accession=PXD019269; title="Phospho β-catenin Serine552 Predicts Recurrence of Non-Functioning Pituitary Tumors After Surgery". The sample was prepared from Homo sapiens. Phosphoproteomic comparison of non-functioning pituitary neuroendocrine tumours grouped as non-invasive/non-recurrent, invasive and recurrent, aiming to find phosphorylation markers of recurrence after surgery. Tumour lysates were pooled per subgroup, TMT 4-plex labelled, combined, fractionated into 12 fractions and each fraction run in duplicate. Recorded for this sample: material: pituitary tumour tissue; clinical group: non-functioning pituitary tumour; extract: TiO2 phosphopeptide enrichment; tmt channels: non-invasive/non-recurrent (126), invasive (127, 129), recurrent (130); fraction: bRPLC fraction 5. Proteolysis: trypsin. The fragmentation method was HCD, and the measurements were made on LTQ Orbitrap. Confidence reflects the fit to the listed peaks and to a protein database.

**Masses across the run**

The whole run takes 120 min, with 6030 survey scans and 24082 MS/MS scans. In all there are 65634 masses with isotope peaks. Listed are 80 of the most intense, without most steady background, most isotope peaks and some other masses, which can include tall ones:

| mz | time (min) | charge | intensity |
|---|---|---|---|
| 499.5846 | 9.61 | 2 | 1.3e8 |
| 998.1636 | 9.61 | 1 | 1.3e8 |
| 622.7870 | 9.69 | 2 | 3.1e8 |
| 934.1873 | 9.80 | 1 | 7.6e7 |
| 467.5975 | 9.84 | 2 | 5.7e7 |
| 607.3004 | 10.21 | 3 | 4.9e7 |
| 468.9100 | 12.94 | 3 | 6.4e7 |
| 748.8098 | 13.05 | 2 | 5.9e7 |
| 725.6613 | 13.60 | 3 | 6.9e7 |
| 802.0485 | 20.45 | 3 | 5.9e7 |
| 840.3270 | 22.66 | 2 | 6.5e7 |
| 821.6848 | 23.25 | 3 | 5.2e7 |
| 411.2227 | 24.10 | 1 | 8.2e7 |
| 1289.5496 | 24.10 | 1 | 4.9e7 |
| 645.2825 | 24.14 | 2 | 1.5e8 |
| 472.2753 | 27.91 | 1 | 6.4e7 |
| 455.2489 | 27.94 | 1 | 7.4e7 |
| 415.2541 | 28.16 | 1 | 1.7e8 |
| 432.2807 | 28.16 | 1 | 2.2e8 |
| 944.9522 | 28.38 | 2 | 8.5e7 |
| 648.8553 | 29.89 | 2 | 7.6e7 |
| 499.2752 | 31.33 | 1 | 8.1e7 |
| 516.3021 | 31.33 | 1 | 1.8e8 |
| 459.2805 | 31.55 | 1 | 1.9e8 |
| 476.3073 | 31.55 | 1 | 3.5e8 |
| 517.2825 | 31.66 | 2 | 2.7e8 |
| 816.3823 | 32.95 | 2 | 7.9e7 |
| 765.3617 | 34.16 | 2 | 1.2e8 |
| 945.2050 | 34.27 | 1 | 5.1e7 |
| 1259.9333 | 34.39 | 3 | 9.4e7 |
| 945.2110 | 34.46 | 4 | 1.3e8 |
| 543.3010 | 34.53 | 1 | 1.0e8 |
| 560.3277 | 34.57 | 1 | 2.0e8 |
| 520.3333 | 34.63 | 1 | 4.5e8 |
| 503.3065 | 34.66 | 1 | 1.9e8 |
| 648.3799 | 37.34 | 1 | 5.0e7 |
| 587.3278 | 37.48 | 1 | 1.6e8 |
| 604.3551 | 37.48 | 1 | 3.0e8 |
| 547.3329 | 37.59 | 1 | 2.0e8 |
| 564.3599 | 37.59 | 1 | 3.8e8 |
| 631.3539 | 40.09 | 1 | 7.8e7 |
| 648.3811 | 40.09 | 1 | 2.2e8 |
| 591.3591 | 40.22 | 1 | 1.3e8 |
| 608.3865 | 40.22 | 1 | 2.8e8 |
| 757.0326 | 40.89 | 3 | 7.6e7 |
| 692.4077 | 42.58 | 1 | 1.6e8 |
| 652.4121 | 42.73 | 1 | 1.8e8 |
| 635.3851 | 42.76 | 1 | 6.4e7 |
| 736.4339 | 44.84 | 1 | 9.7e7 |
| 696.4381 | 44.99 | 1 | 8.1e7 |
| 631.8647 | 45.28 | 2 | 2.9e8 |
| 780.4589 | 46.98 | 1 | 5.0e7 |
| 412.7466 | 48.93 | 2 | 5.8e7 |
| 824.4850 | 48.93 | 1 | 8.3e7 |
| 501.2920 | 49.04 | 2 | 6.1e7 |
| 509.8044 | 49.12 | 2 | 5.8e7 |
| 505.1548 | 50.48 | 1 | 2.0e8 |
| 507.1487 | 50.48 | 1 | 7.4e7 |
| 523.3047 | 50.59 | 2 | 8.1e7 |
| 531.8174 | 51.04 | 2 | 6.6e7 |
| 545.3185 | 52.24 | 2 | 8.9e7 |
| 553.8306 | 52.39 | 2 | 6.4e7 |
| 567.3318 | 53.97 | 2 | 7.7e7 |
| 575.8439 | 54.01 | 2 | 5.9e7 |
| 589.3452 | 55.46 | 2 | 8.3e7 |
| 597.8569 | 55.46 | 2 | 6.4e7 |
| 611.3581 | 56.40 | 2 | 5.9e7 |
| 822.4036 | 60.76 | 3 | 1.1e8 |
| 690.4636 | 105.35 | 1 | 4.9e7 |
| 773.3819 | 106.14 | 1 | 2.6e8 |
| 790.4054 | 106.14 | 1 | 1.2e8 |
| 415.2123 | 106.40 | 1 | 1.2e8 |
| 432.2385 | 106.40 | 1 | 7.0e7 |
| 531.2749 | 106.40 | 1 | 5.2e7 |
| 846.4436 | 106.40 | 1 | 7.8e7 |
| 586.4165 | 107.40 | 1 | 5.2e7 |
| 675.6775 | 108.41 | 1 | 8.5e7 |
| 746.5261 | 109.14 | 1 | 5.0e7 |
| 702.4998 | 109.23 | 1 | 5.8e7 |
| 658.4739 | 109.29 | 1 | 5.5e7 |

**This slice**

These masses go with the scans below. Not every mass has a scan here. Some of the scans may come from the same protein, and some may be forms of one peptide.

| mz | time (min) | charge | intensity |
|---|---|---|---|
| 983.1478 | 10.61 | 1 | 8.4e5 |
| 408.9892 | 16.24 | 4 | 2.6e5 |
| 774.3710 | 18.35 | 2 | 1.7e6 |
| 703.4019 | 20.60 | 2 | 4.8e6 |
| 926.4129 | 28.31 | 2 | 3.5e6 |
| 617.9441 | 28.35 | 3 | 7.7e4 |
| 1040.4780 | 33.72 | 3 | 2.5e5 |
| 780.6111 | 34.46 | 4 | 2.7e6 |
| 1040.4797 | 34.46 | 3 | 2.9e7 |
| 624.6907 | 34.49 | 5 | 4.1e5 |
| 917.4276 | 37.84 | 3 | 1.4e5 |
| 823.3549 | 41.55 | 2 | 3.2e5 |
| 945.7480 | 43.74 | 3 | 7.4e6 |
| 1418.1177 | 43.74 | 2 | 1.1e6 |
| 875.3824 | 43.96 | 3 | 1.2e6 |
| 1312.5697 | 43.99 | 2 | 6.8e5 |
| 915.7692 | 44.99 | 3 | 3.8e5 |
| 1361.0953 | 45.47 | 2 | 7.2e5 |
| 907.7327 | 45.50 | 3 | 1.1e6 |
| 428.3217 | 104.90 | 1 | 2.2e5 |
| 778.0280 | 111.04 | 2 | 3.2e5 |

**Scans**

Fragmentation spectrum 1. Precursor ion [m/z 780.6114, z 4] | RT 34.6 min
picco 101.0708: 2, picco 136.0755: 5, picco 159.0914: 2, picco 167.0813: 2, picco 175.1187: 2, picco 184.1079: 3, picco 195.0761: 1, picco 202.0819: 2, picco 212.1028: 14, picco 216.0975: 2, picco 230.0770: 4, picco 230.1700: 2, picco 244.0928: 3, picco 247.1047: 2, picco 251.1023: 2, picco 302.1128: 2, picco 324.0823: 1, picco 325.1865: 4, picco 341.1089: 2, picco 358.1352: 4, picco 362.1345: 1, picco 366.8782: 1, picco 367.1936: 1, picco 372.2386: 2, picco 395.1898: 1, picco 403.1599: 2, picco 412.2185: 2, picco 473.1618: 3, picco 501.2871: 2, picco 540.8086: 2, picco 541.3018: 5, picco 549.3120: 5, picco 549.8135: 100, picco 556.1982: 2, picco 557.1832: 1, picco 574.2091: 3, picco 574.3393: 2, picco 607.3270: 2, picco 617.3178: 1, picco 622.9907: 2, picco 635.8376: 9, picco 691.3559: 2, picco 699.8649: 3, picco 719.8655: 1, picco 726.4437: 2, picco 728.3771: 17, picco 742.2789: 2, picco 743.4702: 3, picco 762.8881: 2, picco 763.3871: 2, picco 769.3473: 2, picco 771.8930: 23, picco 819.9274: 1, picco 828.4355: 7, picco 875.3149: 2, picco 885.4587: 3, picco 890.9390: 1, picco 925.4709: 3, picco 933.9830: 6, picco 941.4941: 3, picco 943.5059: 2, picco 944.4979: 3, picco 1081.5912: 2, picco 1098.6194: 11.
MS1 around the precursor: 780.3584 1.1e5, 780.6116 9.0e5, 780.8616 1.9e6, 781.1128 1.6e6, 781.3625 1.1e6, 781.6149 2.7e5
Matched peaks:
- 175.12: y1
- 743.47: y4
- 372.24: y4++
- 501.29: y7++
- 1098.62: y8
- 549.81: y8++
- 366.88: y8+++
- 607.33: y9++
- 635.84: y10++
- 699.86: y11++
- 728.38: y12++
- 771.89: y13++
- 828.44: y14++
- 885.46: y15++
- 933.98: y16++
- 622.99: y16+++
- 230.08: b2
- 358.14: b3
- 473.16: b4
- 574.21: b5
- 875.31: b7
- 726.44: y4-NH3
- 1081.59: y8-NH3
- 540.81: y8-H2O++
- 541.30: y8-NH3++
- 691.36: y11-NH3++
- 719.87: y12-NH3++
- 762.89: y13-H2O++
- 763.39: y13-NH3++
- 819.93: y14-NH3++
- 925.47: y16-NH3++
- 341.11: b3-NH3
- 556.20: b5-H2O
- 557.18: b5-NH3
- 742.28: b6-H2O
- 202.08: a2
- 184.11: int NP-CO
- 212.10: int NP
- 216.10: int TN
- 244.09: int DQ
- 302.11: int WD
- 325.19: int PNL
- 403.16: int DTW
- 412.22: int PNLS
- 101.07: immonium Q
- 136.08: immonium Y
- 159.09: immonium W
- 230.17: tag ion
Peptide matches:
#1 NDQDTWDYTNPNLSGQGDPGSNPNK(tmt)R: 0.99

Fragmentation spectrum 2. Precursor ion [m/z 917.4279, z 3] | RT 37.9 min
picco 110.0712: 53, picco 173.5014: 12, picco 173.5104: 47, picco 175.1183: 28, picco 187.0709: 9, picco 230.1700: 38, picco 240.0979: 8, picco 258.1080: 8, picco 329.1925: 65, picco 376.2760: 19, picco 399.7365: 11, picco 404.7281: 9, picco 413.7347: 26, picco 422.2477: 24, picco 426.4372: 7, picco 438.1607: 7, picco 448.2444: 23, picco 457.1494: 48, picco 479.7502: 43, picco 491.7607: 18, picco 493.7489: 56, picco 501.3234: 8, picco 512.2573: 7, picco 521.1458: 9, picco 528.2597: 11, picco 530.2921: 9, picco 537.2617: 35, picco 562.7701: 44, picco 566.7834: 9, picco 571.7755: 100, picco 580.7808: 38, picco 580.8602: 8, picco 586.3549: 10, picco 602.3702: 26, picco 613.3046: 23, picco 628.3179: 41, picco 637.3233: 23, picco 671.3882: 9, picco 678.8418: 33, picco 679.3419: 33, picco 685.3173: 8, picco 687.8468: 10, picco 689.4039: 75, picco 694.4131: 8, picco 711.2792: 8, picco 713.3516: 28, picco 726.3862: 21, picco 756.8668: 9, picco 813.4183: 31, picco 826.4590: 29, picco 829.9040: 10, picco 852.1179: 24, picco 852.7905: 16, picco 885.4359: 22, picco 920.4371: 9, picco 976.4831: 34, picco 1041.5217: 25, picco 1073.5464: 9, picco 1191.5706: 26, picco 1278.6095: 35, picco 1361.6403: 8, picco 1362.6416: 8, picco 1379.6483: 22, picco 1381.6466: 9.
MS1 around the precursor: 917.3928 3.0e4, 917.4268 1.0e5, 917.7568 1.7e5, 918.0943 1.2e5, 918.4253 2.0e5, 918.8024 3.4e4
Matched peaks:
- 175.12: y1
- 329.19: y3
- 711.28: y7
- 501.32: b3
- 602.37: b4
- 689.40: b5
- 826.46: b6
- 413.73: b6++
- 493.75: b7++
- 537.26: b8++
- 580.78: b9++
- 637.32: b10++
- 687.85: b11++
- 920.44: b15++
- 512.26: y6-H3PO4
- 613.30: y7-H3PO4
- 726.39: y8-H3PO4
- 813.42: y9-H3PO4
- 976.48: y10-H3PO4
- 1191.57: y12-H3PO4
- 1278.61: y13-H3PO4
- 1379.65: y14-H3PO4
- 671.39: b5-H2O
- 404.73: b6-H2O++
- 528.26: b8-H2O++
- 571.78: b9-H2O++
- 628.32: b10-H2O++
- 678.84: b11-H2O++
- 829.90: b14-H2O++
- 110.07: immonium H
- 230.17: tag ion
- 679.34: b11-H2O++ isotope
Peptide matches:
#1 (tmt)-GTLTSHC(cam)SSLTSSQYSLTGGS(ph)PGR: 0.98

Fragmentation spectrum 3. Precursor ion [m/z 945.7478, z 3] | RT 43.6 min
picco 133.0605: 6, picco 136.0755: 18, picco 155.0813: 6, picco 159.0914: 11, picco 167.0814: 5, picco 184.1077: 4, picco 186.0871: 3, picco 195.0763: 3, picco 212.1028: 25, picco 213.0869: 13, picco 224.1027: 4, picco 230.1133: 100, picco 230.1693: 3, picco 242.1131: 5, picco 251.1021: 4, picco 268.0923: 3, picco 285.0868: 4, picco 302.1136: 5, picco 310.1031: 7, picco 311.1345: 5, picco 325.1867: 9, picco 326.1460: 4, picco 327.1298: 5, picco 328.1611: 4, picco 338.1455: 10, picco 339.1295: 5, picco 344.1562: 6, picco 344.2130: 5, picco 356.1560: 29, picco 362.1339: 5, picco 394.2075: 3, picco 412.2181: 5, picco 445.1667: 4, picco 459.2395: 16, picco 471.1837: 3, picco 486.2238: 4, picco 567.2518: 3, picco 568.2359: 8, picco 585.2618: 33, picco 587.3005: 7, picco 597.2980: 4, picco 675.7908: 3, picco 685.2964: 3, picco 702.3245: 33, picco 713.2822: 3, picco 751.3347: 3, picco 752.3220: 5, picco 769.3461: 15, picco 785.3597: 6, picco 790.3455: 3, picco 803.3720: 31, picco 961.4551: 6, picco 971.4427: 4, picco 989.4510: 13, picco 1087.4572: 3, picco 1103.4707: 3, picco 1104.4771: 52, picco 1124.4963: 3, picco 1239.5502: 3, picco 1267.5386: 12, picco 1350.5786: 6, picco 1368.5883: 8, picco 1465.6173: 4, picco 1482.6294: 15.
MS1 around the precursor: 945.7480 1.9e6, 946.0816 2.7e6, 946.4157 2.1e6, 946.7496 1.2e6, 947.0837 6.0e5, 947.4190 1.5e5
Matched peaks:
- 133.06: y1
- 230.11: y2
- 344.16: y3
- 585.26: y6
- 344.21: b1
- 459.24: b2
- 587.30: b3
- 702.32: b4
- 803.37: b5
- 989.45: b6
- 1104.48: b7
- 1267.54: b8
- 1368.59: b9
- 1482.63: b10
- 212.10: y2-H2O
- 213.09: y2-NH3
- 326.15: y3-H2O
- 327.13: y3-NH3
- 471.18: y5-NH3
- 567.25: y6-H2O
- 568.24: y6-NH3
- 1124.50: y12-H2O
- 685.30: b4-NH3
- 785.36: b5-H2O
- 971.44: b6-H2O
- 1087.46: b7-NH3
- 1350.58: b9-H2O
- 1465.62: b10-NH3
- 961.46: a6
- 1239.55: a8
- 155.08: int PG
- 186.09: int GQ
- 224.10: int PGS-H2O
- 242.11: int PGS
- 302.11: int WD
- 325.19: int PNL
- 356.16: int PGSN
- 412.22: int PNLS
- 597.30: int PNLSGQ
- 136.08: immonium Y
- 159.09: immonium W
- 230.17: tag ion
Peptide matches:
#1 (tmt)-NDQDTWDYTNPNLSGQGDPGSNPN: 0.99

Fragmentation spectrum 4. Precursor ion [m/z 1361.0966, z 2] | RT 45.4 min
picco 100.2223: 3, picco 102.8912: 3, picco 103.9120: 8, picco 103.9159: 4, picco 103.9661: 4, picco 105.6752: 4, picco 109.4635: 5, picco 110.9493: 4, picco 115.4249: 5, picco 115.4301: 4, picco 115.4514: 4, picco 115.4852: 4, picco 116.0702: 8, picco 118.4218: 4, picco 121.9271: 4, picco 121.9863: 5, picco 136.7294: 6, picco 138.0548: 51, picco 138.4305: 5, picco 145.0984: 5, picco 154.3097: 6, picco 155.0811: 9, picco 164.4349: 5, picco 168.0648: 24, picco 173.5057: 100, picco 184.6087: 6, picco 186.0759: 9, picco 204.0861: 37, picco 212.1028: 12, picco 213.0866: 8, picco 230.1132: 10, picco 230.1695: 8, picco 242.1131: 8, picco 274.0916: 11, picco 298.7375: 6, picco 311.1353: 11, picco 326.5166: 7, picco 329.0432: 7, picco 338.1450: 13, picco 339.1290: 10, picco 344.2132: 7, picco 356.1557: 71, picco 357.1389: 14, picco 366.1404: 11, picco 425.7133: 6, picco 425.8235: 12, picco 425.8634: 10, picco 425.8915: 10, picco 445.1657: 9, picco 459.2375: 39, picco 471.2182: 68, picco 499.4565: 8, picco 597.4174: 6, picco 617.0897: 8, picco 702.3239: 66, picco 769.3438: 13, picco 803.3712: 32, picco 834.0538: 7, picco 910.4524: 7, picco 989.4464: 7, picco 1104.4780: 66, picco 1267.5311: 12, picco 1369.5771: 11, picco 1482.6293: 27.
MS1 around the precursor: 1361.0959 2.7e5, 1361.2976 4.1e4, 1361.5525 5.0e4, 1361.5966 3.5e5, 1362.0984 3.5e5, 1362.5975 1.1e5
Relative to scan 3, the neutral mass is about 114.04 Da lighter. The peaks in common include that scan's b1, b2, b4, b5, b6, b7, b8 and b10. Moved by the same mass: that scan's y2 to 116.07 (y1 here), y3 to 230.11 (y2 here), y6 to 471.22 (y5 here).
Matched peaks:
- 116.07: y1
- 230.11: y2
- 471.22: y5
- 344.21: b1
- 459.24: b2
- 702.32: b4
- 803.37: b5
- 989.45: b6
- 1104.48: b7
- 1267.53: b8
- 1482.63: b10
- 212.10: y2-H2O
- 213.09: y2-NH3
- 356.16: y4-H2O
- 357.14: y4-NH3
- 155.08: int PG
- 242.11: int PGS
- 230.17: tag ion
Peptide matches:
#1 (tmt)-NDQDTWDYTNPNLSGQGDPGSNP: 0.99

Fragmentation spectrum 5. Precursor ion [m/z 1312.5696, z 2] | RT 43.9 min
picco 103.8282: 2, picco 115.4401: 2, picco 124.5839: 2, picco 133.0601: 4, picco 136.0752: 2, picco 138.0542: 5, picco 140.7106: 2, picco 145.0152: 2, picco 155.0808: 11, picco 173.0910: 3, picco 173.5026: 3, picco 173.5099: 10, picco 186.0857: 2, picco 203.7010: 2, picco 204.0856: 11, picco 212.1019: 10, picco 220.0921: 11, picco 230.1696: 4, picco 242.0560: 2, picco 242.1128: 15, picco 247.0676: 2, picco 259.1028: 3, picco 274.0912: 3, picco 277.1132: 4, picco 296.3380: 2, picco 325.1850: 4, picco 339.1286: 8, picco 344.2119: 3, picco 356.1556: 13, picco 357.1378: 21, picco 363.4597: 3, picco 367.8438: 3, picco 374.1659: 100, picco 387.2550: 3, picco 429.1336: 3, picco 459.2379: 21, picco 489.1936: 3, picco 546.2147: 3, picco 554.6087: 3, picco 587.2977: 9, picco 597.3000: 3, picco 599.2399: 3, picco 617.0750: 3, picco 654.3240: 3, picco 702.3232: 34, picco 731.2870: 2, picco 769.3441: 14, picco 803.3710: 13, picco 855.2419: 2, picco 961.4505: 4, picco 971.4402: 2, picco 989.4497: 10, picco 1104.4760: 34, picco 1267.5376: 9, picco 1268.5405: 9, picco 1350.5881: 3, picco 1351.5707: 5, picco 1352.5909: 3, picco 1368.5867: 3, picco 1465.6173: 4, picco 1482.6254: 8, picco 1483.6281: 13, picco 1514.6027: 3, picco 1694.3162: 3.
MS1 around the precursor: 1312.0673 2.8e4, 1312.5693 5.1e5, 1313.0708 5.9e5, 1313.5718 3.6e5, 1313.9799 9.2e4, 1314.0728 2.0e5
Compared with scan 4, this peptide measures about 97.05 Da lighter. Shared peaks include that scan's b1, b2, b4, b5, b6, b7, b8 and b10. Moved by the same mass: that scan's y2 to 133.06 (y1 here), y5 to 374.17 (y4 here).
Matched peaks:
- 133.06: y1
- 220.09: y2
- 277.11: y3
- 374.17: y4
- 489.19: y5
- 546.21: y6
- 731.29: y8
- 344.21: b1
- 459.24: b2
- 587.30: b3
- 702.32: b4
- 803.37: b5
- 989.45: b6
- 1104.48: b7
- 1267.54: b8
- 1368.59: b9
- 1482.63: b10
- 259.10: y3-H2O
- 356.16: y4-H2O
- 357.14: y4-NH3
- 971.44: b6-H2O
- 1351.57: b9-NH3
- 961.45: a6
- 155.08: int PG
- 186.09: int GQ
- 212.10: int NP
- 242.11: int PGS
- 325.19: int PNL
- 597.30: int PNLSGQ
- 136.08: immonium Y
- 230.17: tag ion
- 1268.54: b8 isotope
- 1483.63: b10 isotope
Peptide matches:
#1 (tmt)-NDQDTWDYTNPNLSGQGDPGSN: 0.99

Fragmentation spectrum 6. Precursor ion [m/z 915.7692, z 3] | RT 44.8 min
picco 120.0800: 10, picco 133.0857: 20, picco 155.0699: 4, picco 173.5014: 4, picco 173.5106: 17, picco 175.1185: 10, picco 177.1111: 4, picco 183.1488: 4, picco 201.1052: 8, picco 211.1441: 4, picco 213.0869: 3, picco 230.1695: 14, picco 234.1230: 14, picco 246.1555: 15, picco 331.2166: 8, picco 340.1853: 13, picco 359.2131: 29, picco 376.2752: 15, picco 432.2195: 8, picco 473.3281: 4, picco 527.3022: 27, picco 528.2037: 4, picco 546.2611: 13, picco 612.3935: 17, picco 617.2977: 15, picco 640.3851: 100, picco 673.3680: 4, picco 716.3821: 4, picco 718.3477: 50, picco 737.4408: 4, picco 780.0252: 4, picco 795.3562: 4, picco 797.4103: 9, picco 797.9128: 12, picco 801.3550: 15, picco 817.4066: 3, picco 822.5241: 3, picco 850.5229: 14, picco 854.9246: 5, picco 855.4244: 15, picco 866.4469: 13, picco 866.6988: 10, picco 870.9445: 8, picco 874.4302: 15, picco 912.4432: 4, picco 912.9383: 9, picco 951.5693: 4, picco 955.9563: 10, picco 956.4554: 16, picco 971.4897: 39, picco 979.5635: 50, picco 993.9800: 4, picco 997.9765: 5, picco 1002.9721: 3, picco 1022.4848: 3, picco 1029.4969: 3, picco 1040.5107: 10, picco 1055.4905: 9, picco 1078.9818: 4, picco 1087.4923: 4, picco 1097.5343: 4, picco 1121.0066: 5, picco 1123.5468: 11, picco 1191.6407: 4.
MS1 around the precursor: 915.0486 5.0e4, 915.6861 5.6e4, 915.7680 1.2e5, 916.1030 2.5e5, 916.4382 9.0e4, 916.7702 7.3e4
Matched peaks:
- 175.12: y1
- 246.16: y2
- 432.22: y4
- 546.26: y5
- 617.30: y6
- 718.35: y7
- 817.41: y8
- 874.43: y9
- 971.49: y10
- 359.21: b1
- 527.30: b3
- 640.39: b4
- 737.44: b5
- 850.52: b6
- 979.56: b7
- 1191.64: b9
- 1040.51: y11-H3PO4
- 331.22: a1
- 612.39: a4
- 822.52: a6
- 951.57: a7
- 183.15: int LP-CO
- 211.14: int LP
- 213.09: int PD
- 340.19: int PLE
- 528.20: int PDSGGN
- 230.17: tag ion
Peptide matches:
#1 (tmt)-EPALPLEPDSGGNTS(ph)PGVTANGEAR: 0.95

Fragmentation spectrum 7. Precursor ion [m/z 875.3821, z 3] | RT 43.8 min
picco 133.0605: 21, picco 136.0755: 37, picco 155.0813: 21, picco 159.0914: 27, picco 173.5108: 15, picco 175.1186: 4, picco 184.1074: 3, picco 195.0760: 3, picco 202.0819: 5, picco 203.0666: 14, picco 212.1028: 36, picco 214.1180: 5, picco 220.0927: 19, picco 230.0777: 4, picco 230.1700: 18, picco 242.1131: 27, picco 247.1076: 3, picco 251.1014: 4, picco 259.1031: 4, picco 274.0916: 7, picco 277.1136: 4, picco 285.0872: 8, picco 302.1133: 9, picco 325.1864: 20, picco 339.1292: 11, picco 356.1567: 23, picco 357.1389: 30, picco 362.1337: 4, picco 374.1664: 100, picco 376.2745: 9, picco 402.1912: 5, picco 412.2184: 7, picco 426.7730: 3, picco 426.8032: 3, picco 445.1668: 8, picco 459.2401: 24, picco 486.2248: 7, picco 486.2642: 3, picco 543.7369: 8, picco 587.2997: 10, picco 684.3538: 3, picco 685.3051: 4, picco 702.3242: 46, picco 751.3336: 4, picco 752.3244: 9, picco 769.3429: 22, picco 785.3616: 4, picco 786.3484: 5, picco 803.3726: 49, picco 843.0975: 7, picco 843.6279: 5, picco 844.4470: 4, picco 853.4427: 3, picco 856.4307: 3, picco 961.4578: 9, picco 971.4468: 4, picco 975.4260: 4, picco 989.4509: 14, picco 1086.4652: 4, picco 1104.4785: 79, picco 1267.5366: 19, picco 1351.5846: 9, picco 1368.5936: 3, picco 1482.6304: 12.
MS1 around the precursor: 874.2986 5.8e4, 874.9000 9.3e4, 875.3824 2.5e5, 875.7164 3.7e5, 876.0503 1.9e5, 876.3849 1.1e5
Same neutral mass as scan 5, at another charge and at about the same time. Recurring here: scan 5's b7, b8, b9, b10, y1, y2, y3 and y4.
Matched peaks:
- 133.06: y1
- 220.09: y2
- 277.11: y3
- 374.17: y4
- 459.24: b2
- 587.30: b3
- 702.32: b4
- 803.37: b5
- 989.45: b6
- 1104.48: b7
- 1267.54: b8
- 1368.59: b9
- 1482.63: b10
- 202.08: y2-H2O
- 203.07: y2-NH3
- 259.10: y3-H2O
- 356.16: y4-H2O
- 357.14: y4-NH3
- 785.36: b5-H2O
- 786.35: b5-NH3
- 971.45: b6-H2O
- 1086.47: b7-H2O
- 961.46: a6
- 155.08: int PG
- 184.11: int NP-CO
- 212.10: int NP
- 242.11: int PGS
- 302.11: int WD
- 325.19: int PNL
- 412.22: int PNLS
- 136.08: immonium Y
- 159.09: immonium W
- 230.17: tag ion
Peptide matches:
#1 (tmt)-NDQDTWDYTNPNLSGQGDPGSN: 0.99

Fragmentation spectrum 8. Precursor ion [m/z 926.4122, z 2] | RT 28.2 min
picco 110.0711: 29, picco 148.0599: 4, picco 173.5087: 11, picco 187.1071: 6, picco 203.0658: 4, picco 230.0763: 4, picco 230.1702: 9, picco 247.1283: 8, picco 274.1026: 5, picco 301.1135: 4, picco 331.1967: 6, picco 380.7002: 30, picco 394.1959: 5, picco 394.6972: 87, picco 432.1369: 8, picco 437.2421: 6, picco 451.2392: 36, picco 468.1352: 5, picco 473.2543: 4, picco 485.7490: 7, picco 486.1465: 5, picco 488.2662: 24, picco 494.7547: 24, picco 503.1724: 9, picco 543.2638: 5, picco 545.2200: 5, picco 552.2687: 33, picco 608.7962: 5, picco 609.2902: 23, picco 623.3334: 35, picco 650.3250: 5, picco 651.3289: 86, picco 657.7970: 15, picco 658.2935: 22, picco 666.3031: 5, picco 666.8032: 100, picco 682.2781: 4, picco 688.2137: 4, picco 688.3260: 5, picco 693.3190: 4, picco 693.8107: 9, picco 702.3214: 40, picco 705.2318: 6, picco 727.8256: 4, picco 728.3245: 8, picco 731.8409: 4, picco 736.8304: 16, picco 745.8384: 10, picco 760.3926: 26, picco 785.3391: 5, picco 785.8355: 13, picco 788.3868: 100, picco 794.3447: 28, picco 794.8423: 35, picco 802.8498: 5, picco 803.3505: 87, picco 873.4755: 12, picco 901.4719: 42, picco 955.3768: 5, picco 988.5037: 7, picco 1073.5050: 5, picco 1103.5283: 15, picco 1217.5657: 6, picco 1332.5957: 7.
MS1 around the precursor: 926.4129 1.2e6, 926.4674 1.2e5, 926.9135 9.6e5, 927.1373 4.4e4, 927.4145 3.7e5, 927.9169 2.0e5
Matched peaks:
- 148.06: y1
- 247.13: y2
- 488.27: b3
- 651.33: b4
- 788.39: b5
- 901.47: b6
- 988.50: b7
- 494.75: b7++
- 1103.53: b8
- 552.27: b8++
- 1217.57: b9
- 609.29: b9++
- 1332.60: b10
- 666.80: b10++
- 702.32: b11++
- 745.84: b12++
- 803.35: b13++
- 485.75: b7-H2O++
- 543.26: b8-H2O++
- 657.80: b10-H2O++
- 658.29: b10-NH3++
- 693.32: b11-H2O++
- 693.81: b11-NH3++
- 736.83: b12-H2O++
- 794.34: b13-H2O++
- 794.84: b13-NH3++
- 623.33: a4
- 760.39: a5
- 873.48: a6
- 203.07: int SD
- 230.08: int DN
- 274.10: int DAS
- 301.11: int NDA
- 432.14: int SDND
- 110.07: immonium H
- 230.17: tag ion
Peptide matches:
#1 (tmt)-GSNYHLSDNDASDVE: 0.99

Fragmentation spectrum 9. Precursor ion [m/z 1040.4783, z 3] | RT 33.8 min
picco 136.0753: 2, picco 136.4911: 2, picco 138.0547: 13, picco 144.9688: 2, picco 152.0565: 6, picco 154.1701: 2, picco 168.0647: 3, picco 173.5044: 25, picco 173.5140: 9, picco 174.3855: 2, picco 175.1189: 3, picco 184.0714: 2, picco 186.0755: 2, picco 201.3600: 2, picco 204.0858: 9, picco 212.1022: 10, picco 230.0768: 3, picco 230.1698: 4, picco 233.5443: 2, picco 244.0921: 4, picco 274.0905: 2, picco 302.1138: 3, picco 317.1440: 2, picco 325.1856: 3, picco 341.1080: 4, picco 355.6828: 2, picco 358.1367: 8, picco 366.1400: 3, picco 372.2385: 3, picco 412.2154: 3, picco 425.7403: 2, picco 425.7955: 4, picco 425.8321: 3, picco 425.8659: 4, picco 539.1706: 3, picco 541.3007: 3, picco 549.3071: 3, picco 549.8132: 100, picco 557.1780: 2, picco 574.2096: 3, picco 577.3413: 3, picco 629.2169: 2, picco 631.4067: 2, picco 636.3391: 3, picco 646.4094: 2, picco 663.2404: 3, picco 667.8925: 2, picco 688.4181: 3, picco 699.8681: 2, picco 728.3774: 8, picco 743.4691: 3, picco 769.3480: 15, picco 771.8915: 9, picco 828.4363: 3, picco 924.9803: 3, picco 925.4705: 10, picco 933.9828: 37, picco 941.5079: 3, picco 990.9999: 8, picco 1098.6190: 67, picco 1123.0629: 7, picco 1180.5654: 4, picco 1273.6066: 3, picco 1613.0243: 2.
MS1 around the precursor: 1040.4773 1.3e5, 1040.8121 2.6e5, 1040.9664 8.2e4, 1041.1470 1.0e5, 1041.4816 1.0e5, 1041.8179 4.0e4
Same neutral mass as scan 1, at another charge. Recurring here: scan 1's y4++, y8, y8++, y11++, y12++, y13++, y14++ and y16++.
Matched peaks:
- 175.12: y1
- 743.47: y4
- 372.24: y4++
- 1098.62: y8
- 549.81: y8++
- 699.87: y11++
- 728.38: y12++
- 771.89: y13++
- 828.44: y14++
- 933.98: y16++
- 991.00: y17++
- 1123.06: y19++
- 1180.57: y20++
- 1273.61: y21++
- 230.08: b2
- 358.14: b3
- 574.21: b5
- 541.30: y8-NH3++
- 924.98: y16-H2O++
- 925.47: y16-NH3++
- 341.11: b3-NH3
- 557.18: b5-NH3
- 212.10: int NP
- 244.09: int DQ
- 302.11: int WD
- 325.19: int PNL
- 412.22: int PNLS
- 136.08: immonium Y
- 230.17: tag ion
Peptide matches:
#1 NDQDTWDYTNPNLSGQGDPGSNPNK(tmt)R: 0.99

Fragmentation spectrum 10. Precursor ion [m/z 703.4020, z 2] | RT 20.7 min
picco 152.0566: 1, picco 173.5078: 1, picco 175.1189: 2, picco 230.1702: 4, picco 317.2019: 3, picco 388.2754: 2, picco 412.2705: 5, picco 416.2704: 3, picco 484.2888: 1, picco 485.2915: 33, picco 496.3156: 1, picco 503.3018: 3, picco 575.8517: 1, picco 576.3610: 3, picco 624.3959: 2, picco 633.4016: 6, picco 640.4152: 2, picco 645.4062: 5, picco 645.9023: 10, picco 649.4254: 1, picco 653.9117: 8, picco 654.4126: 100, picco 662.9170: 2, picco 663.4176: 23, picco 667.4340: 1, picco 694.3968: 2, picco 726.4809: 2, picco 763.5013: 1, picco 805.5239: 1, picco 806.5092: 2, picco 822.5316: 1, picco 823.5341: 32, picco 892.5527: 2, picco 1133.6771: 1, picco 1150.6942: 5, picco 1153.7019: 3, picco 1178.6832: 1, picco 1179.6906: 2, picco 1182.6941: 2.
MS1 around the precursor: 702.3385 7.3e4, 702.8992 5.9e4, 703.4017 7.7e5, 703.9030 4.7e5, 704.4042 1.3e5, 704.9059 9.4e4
Matched peaks:
- 175.12: y1
- 726.48: y4
- 823.53: y5
- 412.27: y5++
- 317.20: b1
- 416.27: b2
- 806.51: y5-NH3
- 892.55: y6-H3PO4
- 496.32: y7-H3PO4++
- 485.29: b3-H3PO4
- 388.28: a2
- 654.41: p-H3PO4++
- 694.40: p-H2O++
- 649.43: int PPPK(tmt)
- 230.17: tag ion
Peptide matches:
#1 (tmt)-SVS(ph)PPPK(tmt)R: 0.95

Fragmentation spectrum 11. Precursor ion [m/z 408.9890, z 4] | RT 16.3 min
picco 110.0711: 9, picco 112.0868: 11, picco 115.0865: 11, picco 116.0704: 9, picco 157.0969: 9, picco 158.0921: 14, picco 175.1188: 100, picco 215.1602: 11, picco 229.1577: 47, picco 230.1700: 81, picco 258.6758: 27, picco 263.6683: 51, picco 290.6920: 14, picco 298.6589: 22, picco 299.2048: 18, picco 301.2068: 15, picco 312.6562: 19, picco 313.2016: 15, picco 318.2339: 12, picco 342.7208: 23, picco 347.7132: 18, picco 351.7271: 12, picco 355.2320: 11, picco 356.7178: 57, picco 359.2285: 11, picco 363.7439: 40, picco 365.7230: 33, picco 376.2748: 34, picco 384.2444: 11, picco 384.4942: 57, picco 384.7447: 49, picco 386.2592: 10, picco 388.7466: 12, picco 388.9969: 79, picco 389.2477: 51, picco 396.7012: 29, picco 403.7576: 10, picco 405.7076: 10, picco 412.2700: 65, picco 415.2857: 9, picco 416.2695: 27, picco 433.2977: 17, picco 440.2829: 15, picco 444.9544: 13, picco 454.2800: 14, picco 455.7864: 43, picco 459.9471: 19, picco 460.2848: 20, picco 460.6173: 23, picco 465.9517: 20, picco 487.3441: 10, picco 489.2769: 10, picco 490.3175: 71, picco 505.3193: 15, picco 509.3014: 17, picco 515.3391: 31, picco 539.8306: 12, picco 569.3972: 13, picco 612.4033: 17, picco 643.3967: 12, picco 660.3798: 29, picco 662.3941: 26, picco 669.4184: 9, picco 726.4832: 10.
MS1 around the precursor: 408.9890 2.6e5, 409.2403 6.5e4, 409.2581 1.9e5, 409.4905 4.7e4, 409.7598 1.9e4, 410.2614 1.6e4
Relative to scan 10, this peptide measures about 227.14 Da heavier. Shared peaks include that scan's y1, y4 and y5++.
Matched peaks:
- 175.12: y1
- 726.48: y4
- 363.74: y4++
- 412.27: y5++
- 455.79: y6++
- 505.32: y7++
- 301.21: b1
- 229.16: b2++
- 312.66: b3++
- 405.71: b5++
- 158.09: y1-NH3
- 612.40: y3-NH3
- 355.23: y4-NH3++
- 403.76: y5-NH3++
- 539.83: y8-H3PO4++
- 440.28: b2-NH3
- 263.67: b3-H3PO4++
- 313.20: b4-H3PO4++
- 356.72: b5-H3PO4++
- 396.70: b5-H2O++
- 384.49: p-H3PO4++++
- 112.09: immonium R-NH3
- 230.17: tag ion
- 384.74: p-H3PO4++++ isotope
Peptide matches:
#1 (tmt)-ARS(ph)VSPPPK(tmt)R: 0.98

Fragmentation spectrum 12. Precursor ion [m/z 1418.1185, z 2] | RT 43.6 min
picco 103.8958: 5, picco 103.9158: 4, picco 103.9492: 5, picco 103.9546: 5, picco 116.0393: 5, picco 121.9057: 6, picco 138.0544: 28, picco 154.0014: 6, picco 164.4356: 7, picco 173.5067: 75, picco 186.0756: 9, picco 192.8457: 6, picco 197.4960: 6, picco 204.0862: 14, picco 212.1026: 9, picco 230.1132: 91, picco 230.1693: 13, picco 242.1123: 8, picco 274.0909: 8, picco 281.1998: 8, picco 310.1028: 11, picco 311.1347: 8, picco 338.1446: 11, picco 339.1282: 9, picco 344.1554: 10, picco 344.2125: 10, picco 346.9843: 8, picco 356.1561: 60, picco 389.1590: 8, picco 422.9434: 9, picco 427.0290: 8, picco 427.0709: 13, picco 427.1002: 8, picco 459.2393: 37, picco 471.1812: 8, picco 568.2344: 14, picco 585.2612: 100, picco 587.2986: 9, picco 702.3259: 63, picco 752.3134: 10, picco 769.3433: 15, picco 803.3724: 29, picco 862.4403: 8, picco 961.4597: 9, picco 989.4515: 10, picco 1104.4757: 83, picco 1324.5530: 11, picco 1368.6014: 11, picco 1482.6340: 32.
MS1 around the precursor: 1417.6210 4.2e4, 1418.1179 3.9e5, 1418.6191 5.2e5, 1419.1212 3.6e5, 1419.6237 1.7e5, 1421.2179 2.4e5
Same neutral mass as scan 3, at another charge and at about the same time. Shared peaks include that scan's b4, b5, b6, b7, b10, y2, y3 and y6.
Matched peaks:
- 230.11: y2
- 344.16: y3
- 585.26: y6
- 344.21: b1
- 459.24: b2
- 587.30: b3
- 702.33: b4
- 803.37: b5
- 989.45: b6
- 1104.48: b7
- 1482.63: b10
- 212.10: y2-H2O
- 471.18: y5-NH3
- 568.23: y6-NH3
- 961.46: a6
- 242.11: int PGS
- 356.16: int PGSN
- 230.17: tag ion
Peptide matches:
#1 (tmt)-NDQDTWDYTNPNLSGQGDPGSNPN: 0.99

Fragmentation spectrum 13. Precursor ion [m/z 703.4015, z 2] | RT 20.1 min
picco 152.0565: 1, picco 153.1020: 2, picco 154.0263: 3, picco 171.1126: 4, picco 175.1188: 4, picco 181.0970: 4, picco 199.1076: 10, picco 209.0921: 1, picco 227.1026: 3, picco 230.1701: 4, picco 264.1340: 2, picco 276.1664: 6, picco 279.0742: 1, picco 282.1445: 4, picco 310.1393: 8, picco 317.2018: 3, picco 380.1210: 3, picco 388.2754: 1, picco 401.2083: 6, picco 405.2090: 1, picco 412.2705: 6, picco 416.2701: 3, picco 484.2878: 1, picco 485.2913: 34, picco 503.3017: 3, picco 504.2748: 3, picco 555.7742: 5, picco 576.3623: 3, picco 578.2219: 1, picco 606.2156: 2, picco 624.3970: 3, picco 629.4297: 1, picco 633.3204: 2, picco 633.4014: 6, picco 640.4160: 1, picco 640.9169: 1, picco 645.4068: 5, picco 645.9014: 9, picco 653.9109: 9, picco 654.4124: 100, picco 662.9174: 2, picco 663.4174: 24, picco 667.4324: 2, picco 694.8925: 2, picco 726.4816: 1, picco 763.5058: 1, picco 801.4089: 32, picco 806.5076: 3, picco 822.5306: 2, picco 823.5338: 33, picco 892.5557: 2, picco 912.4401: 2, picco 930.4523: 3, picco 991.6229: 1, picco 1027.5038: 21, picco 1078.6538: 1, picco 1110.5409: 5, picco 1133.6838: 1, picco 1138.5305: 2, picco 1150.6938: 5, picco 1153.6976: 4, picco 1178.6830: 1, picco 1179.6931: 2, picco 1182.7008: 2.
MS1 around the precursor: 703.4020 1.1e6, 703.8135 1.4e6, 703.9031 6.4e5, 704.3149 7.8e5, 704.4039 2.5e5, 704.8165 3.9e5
The same precursor as scan 10. Recurring here: scan 10's b1, b2, y1, y4, y5 and y5++.
Matched peaks:
- 175.12: y1
- 629.43: y3
- 726.48: y4
- 823.53: y5
- 412.27: y5++
- 317.20: b1
- 416.27: b2
- 806.51: y5-NH3
- 892.56: y6-H3PO4
- 991.62: y7-H3PO4
- 485.29: b3-H3PO4
- 388.28: a2
- 654.41: p-H3PO4++
- 694.89: p-NH3++
- 230.17: tag ion
Peptide matches:
#1 (tmt)-SVS(ph)PPPK(tmt)R: 0.99

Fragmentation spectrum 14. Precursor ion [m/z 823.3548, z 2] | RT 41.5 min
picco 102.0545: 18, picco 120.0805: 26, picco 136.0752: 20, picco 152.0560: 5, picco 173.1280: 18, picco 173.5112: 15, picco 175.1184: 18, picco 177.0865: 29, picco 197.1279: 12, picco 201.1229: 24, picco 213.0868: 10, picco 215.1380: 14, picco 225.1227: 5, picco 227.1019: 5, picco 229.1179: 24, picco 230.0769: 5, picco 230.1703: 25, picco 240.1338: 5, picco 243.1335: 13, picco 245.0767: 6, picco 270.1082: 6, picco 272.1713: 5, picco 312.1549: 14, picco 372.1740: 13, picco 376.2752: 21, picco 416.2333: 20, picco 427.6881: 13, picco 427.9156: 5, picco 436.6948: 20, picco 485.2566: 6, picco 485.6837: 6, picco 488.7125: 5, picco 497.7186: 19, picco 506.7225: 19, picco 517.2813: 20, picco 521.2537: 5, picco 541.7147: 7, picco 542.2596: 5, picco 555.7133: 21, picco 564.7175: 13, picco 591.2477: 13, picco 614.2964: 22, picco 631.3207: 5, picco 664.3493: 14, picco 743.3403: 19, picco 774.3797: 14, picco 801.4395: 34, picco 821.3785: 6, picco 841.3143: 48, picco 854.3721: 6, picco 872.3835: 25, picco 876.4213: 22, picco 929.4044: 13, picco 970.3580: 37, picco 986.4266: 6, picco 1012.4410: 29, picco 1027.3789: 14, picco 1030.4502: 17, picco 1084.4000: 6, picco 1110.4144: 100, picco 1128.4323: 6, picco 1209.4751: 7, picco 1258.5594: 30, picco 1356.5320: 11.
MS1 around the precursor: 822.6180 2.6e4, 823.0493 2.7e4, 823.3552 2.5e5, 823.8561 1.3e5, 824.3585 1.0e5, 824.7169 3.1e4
Matched peaks:
- 177.09: y2
- 416.23: b2
- 841.31: b5
- 970.36: b6
- 1027.38: b7
- 1128.43: b8
- 1356.53: b10
- 485.26: b3-H3PO4
- 614.30: b4-H3PO4
- 743.34: b5-H3PO4
- 872.38: b6-H3PO4
- 929.40: b7-H3PO4
- 1030.45: b8-H3PO4
- 1110.41: b8-H2O
- 1209.48: b9-H2O
- 1258.56: b10-H3PO4
- 102.05: immonium E
- 230.17: tag ion
Peptide matches:
#1 (tmt)-ADS(ph)EEEGTVELSA: 0.99

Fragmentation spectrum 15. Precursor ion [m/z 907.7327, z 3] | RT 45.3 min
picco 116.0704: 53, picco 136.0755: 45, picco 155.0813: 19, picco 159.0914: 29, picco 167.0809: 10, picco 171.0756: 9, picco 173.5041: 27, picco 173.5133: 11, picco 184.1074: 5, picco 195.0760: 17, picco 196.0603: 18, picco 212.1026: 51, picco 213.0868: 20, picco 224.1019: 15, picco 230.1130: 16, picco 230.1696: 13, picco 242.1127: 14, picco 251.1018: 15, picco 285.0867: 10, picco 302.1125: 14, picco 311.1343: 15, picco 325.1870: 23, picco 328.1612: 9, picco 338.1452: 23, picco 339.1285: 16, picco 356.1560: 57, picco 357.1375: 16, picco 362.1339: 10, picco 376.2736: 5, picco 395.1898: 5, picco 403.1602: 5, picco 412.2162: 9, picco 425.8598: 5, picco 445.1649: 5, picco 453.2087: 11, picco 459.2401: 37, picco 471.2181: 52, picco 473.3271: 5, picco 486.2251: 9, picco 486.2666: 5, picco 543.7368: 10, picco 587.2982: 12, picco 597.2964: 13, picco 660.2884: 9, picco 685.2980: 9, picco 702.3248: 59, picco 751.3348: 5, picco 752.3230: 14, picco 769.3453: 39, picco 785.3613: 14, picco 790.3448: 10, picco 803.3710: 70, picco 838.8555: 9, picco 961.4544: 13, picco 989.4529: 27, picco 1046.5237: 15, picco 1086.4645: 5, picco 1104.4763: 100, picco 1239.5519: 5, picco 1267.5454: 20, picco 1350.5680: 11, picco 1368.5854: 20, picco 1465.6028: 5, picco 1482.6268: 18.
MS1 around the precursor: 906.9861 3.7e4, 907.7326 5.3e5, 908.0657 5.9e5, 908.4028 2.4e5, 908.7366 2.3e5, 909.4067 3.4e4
Same neutral mass as scan 4, at another charge and at about the same time. Recurring here: scan 4's b5, b6, b7, b8, b10, y1, y2 and y5.
Matched peaks:
- 116.07: y1
- 230.11: y2
- 471.22: y5
- 1239.55: y13
- 459.24: b2
- 587.30: b3
- 702.32: b4
- 803.37: b5
- 989.45: b6
- 1104.48: b7
- 1267.55: b8
- 1368.59: b9
- 1482.63: b10
- 212.10: y2-H2O
- 213.09: y2-NH3
- 356.16: y4-H2O
- 357.14: y4-NH3
- 453.21: y5-H2O
- 685.30: b4-NH3
- 785.36: b5-H2O
- 1086.46: b7-H2O
- 1350.57: b9-H2O
- 1465.60: b10-NH3
- 961.45: a6
- 155.08: int PG
- 224.10: int PGS-H2O
- 242.11: int PGS
- 302.11: int WD
- 325.19: int PNL
- 403.16: int DTW
- 412.22: int PNLS
- 597.30: int PNLSGQ
- 136.08: immonium Y
- 159.09: immonium W
- 230.17: tag ion
Peptide matches:
#1 (tmt)-NDQDTWDYTNPNLSGQGDPGSNP: 0.99

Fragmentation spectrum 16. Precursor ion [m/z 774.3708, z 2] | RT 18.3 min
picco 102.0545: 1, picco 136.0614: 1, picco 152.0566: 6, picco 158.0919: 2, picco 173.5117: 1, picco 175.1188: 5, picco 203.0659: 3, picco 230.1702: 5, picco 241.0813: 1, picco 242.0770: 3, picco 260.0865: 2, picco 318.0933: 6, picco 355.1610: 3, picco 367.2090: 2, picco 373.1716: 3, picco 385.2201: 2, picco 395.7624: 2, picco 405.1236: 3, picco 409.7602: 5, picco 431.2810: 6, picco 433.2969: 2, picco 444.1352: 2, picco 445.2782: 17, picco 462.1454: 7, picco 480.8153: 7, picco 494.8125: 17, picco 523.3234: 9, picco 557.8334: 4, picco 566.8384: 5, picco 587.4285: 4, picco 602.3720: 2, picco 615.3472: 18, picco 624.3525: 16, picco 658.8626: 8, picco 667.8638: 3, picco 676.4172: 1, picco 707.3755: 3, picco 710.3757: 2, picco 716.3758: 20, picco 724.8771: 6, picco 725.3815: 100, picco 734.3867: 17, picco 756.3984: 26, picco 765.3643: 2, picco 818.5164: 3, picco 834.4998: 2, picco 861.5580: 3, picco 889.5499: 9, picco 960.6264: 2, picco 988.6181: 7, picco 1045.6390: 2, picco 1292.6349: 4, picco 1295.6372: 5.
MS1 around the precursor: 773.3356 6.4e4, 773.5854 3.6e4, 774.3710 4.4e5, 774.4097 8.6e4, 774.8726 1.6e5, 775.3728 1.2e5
Matched peaks:
- 587.43: b1
- 818.52: b4
- 889.55: b5
- 445.28: b5++
- 988.62: b6
- 494.81: b6++
- 1045.64: b7
- 523.32: b7++
- 566.84: b8++
- 624.35: b9++
- 203.07: y2-H3PO4
- 318.09: y3-H3PO4
- 405.12: y4-H3PO4
- 462.15: y5-H3PO4
- 557.83: b8-H2O++
- 615.35: b9-H2O++
- 658.86: b10-H3PO4++
- 861.56: a5
- 960.63: a6
- 725.38: p-H3PO4++
- 765.36: p-H2O++
- 242.08: int GSD-H2O
- 260.09: int GSD
- 230.17: tag ion
Peptide matches:
#1 (tmt)-K(tmt)GSSAVGSDS(ph)D: 0.95

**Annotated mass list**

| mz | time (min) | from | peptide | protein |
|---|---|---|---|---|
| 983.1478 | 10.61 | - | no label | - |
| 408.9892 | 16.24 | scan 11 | (tmt)-ARS(ph)VSPPPK(tmt)R | SRSF6 |
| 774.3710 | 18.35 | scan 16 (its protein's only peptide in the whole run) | (tmt)-K(tmt)GSSAVGSDS(ph)D | INTS3 (rests on one peptide) |
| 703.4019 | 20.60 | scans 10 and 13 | (tmt)-SVS(ph)PPPK(tmt)R | SRSF6 |
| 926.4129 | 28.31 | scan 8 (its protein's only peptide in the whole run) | (tmt)-GSNYHLSDNDASDVE | SLC2A13 (rests on one peptide) |
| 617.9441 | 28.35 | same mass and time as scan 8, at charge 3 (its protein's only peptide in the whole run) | (tmt)-GSNYHLSDNDASDVE | SLC2A13 (rests on one peptide) |
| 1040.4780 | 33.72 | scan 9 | NDQDTWDYTNPNLSGQGDPGSNPNK(tmt)R | HNRNPL |
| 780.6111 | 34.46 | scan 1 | NDQDTWDYTNPNLSGQGDPGSNPNK(tmt)R | HNRNPL |
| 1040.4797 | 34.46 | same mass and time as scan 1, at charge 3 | NDQDTWDYTNPNLSGQGDPGSNPNK(tmt)R | HNRNPL |
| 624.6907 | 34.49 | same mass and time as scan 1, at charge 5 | NDQDTWDYTNPNLSGQGDPGSNPNK(tmt)R | HNRNPL |
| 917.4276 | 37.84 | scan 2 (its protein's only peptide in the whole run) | (tmt)-GTLTSHC(cam)SSLTSSQYSLTGGS(ph)PGR | LURAP1 (rests on one peptide) |
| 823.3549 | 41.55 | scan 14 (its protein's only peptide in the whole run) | (tmt)-ADS(ph)EEEGTVELSA | DYNC1I1 (rests on one peptide) |
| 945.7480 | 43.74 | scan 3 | (tmt)-NDQDTWDYTNPNLSGQGDPGSNPN | HNRNPL |
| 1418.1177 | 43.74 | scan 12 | (tmt)-NDQDTWDYTNPNLSGQGDPGSNPN | HNRNPL |
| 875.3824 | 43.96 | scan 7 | (tmt)-NDQDTWDYTNPNLSGQGDPGSN | HNRNPL |
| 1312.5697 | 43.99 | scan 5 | (tmt)-NDQDTWDYTNPNLSGQGDPGSN | HNRNPL |
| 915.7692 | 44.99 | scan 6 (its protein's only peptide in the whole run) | (tmt)-EPALPLEPDSGGNTS(ph)PGVTANGEAR | ARHGEF2 (rests on one peptide) |
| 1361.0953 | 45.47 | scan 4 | (tmt)-NDQDTWDYTNPNLSGQGDPGSNP | HNRNPL |
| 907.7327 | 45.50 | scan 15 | (tmt)-NDQDTWDYTNPNLSGQGDPGSNP | HNRNPL |
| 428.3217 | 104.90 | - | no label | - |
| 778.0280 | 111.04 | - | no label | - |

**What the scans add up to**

- Scans 1, 3, 4, 5, 7, 9, 12 and 15: 4 peptides of Heterogeneous nuclear ribonucleoprotein L (HNRNPL, P14866). These scans cover residues 278-303 of its 589 residues.
- Scans 10, 11 and 13: 2 peptides of Serine/arginine-rich splicing factor 6 (SRSF6, Q13247). These scans cover residues 312-321 of its 344 residues.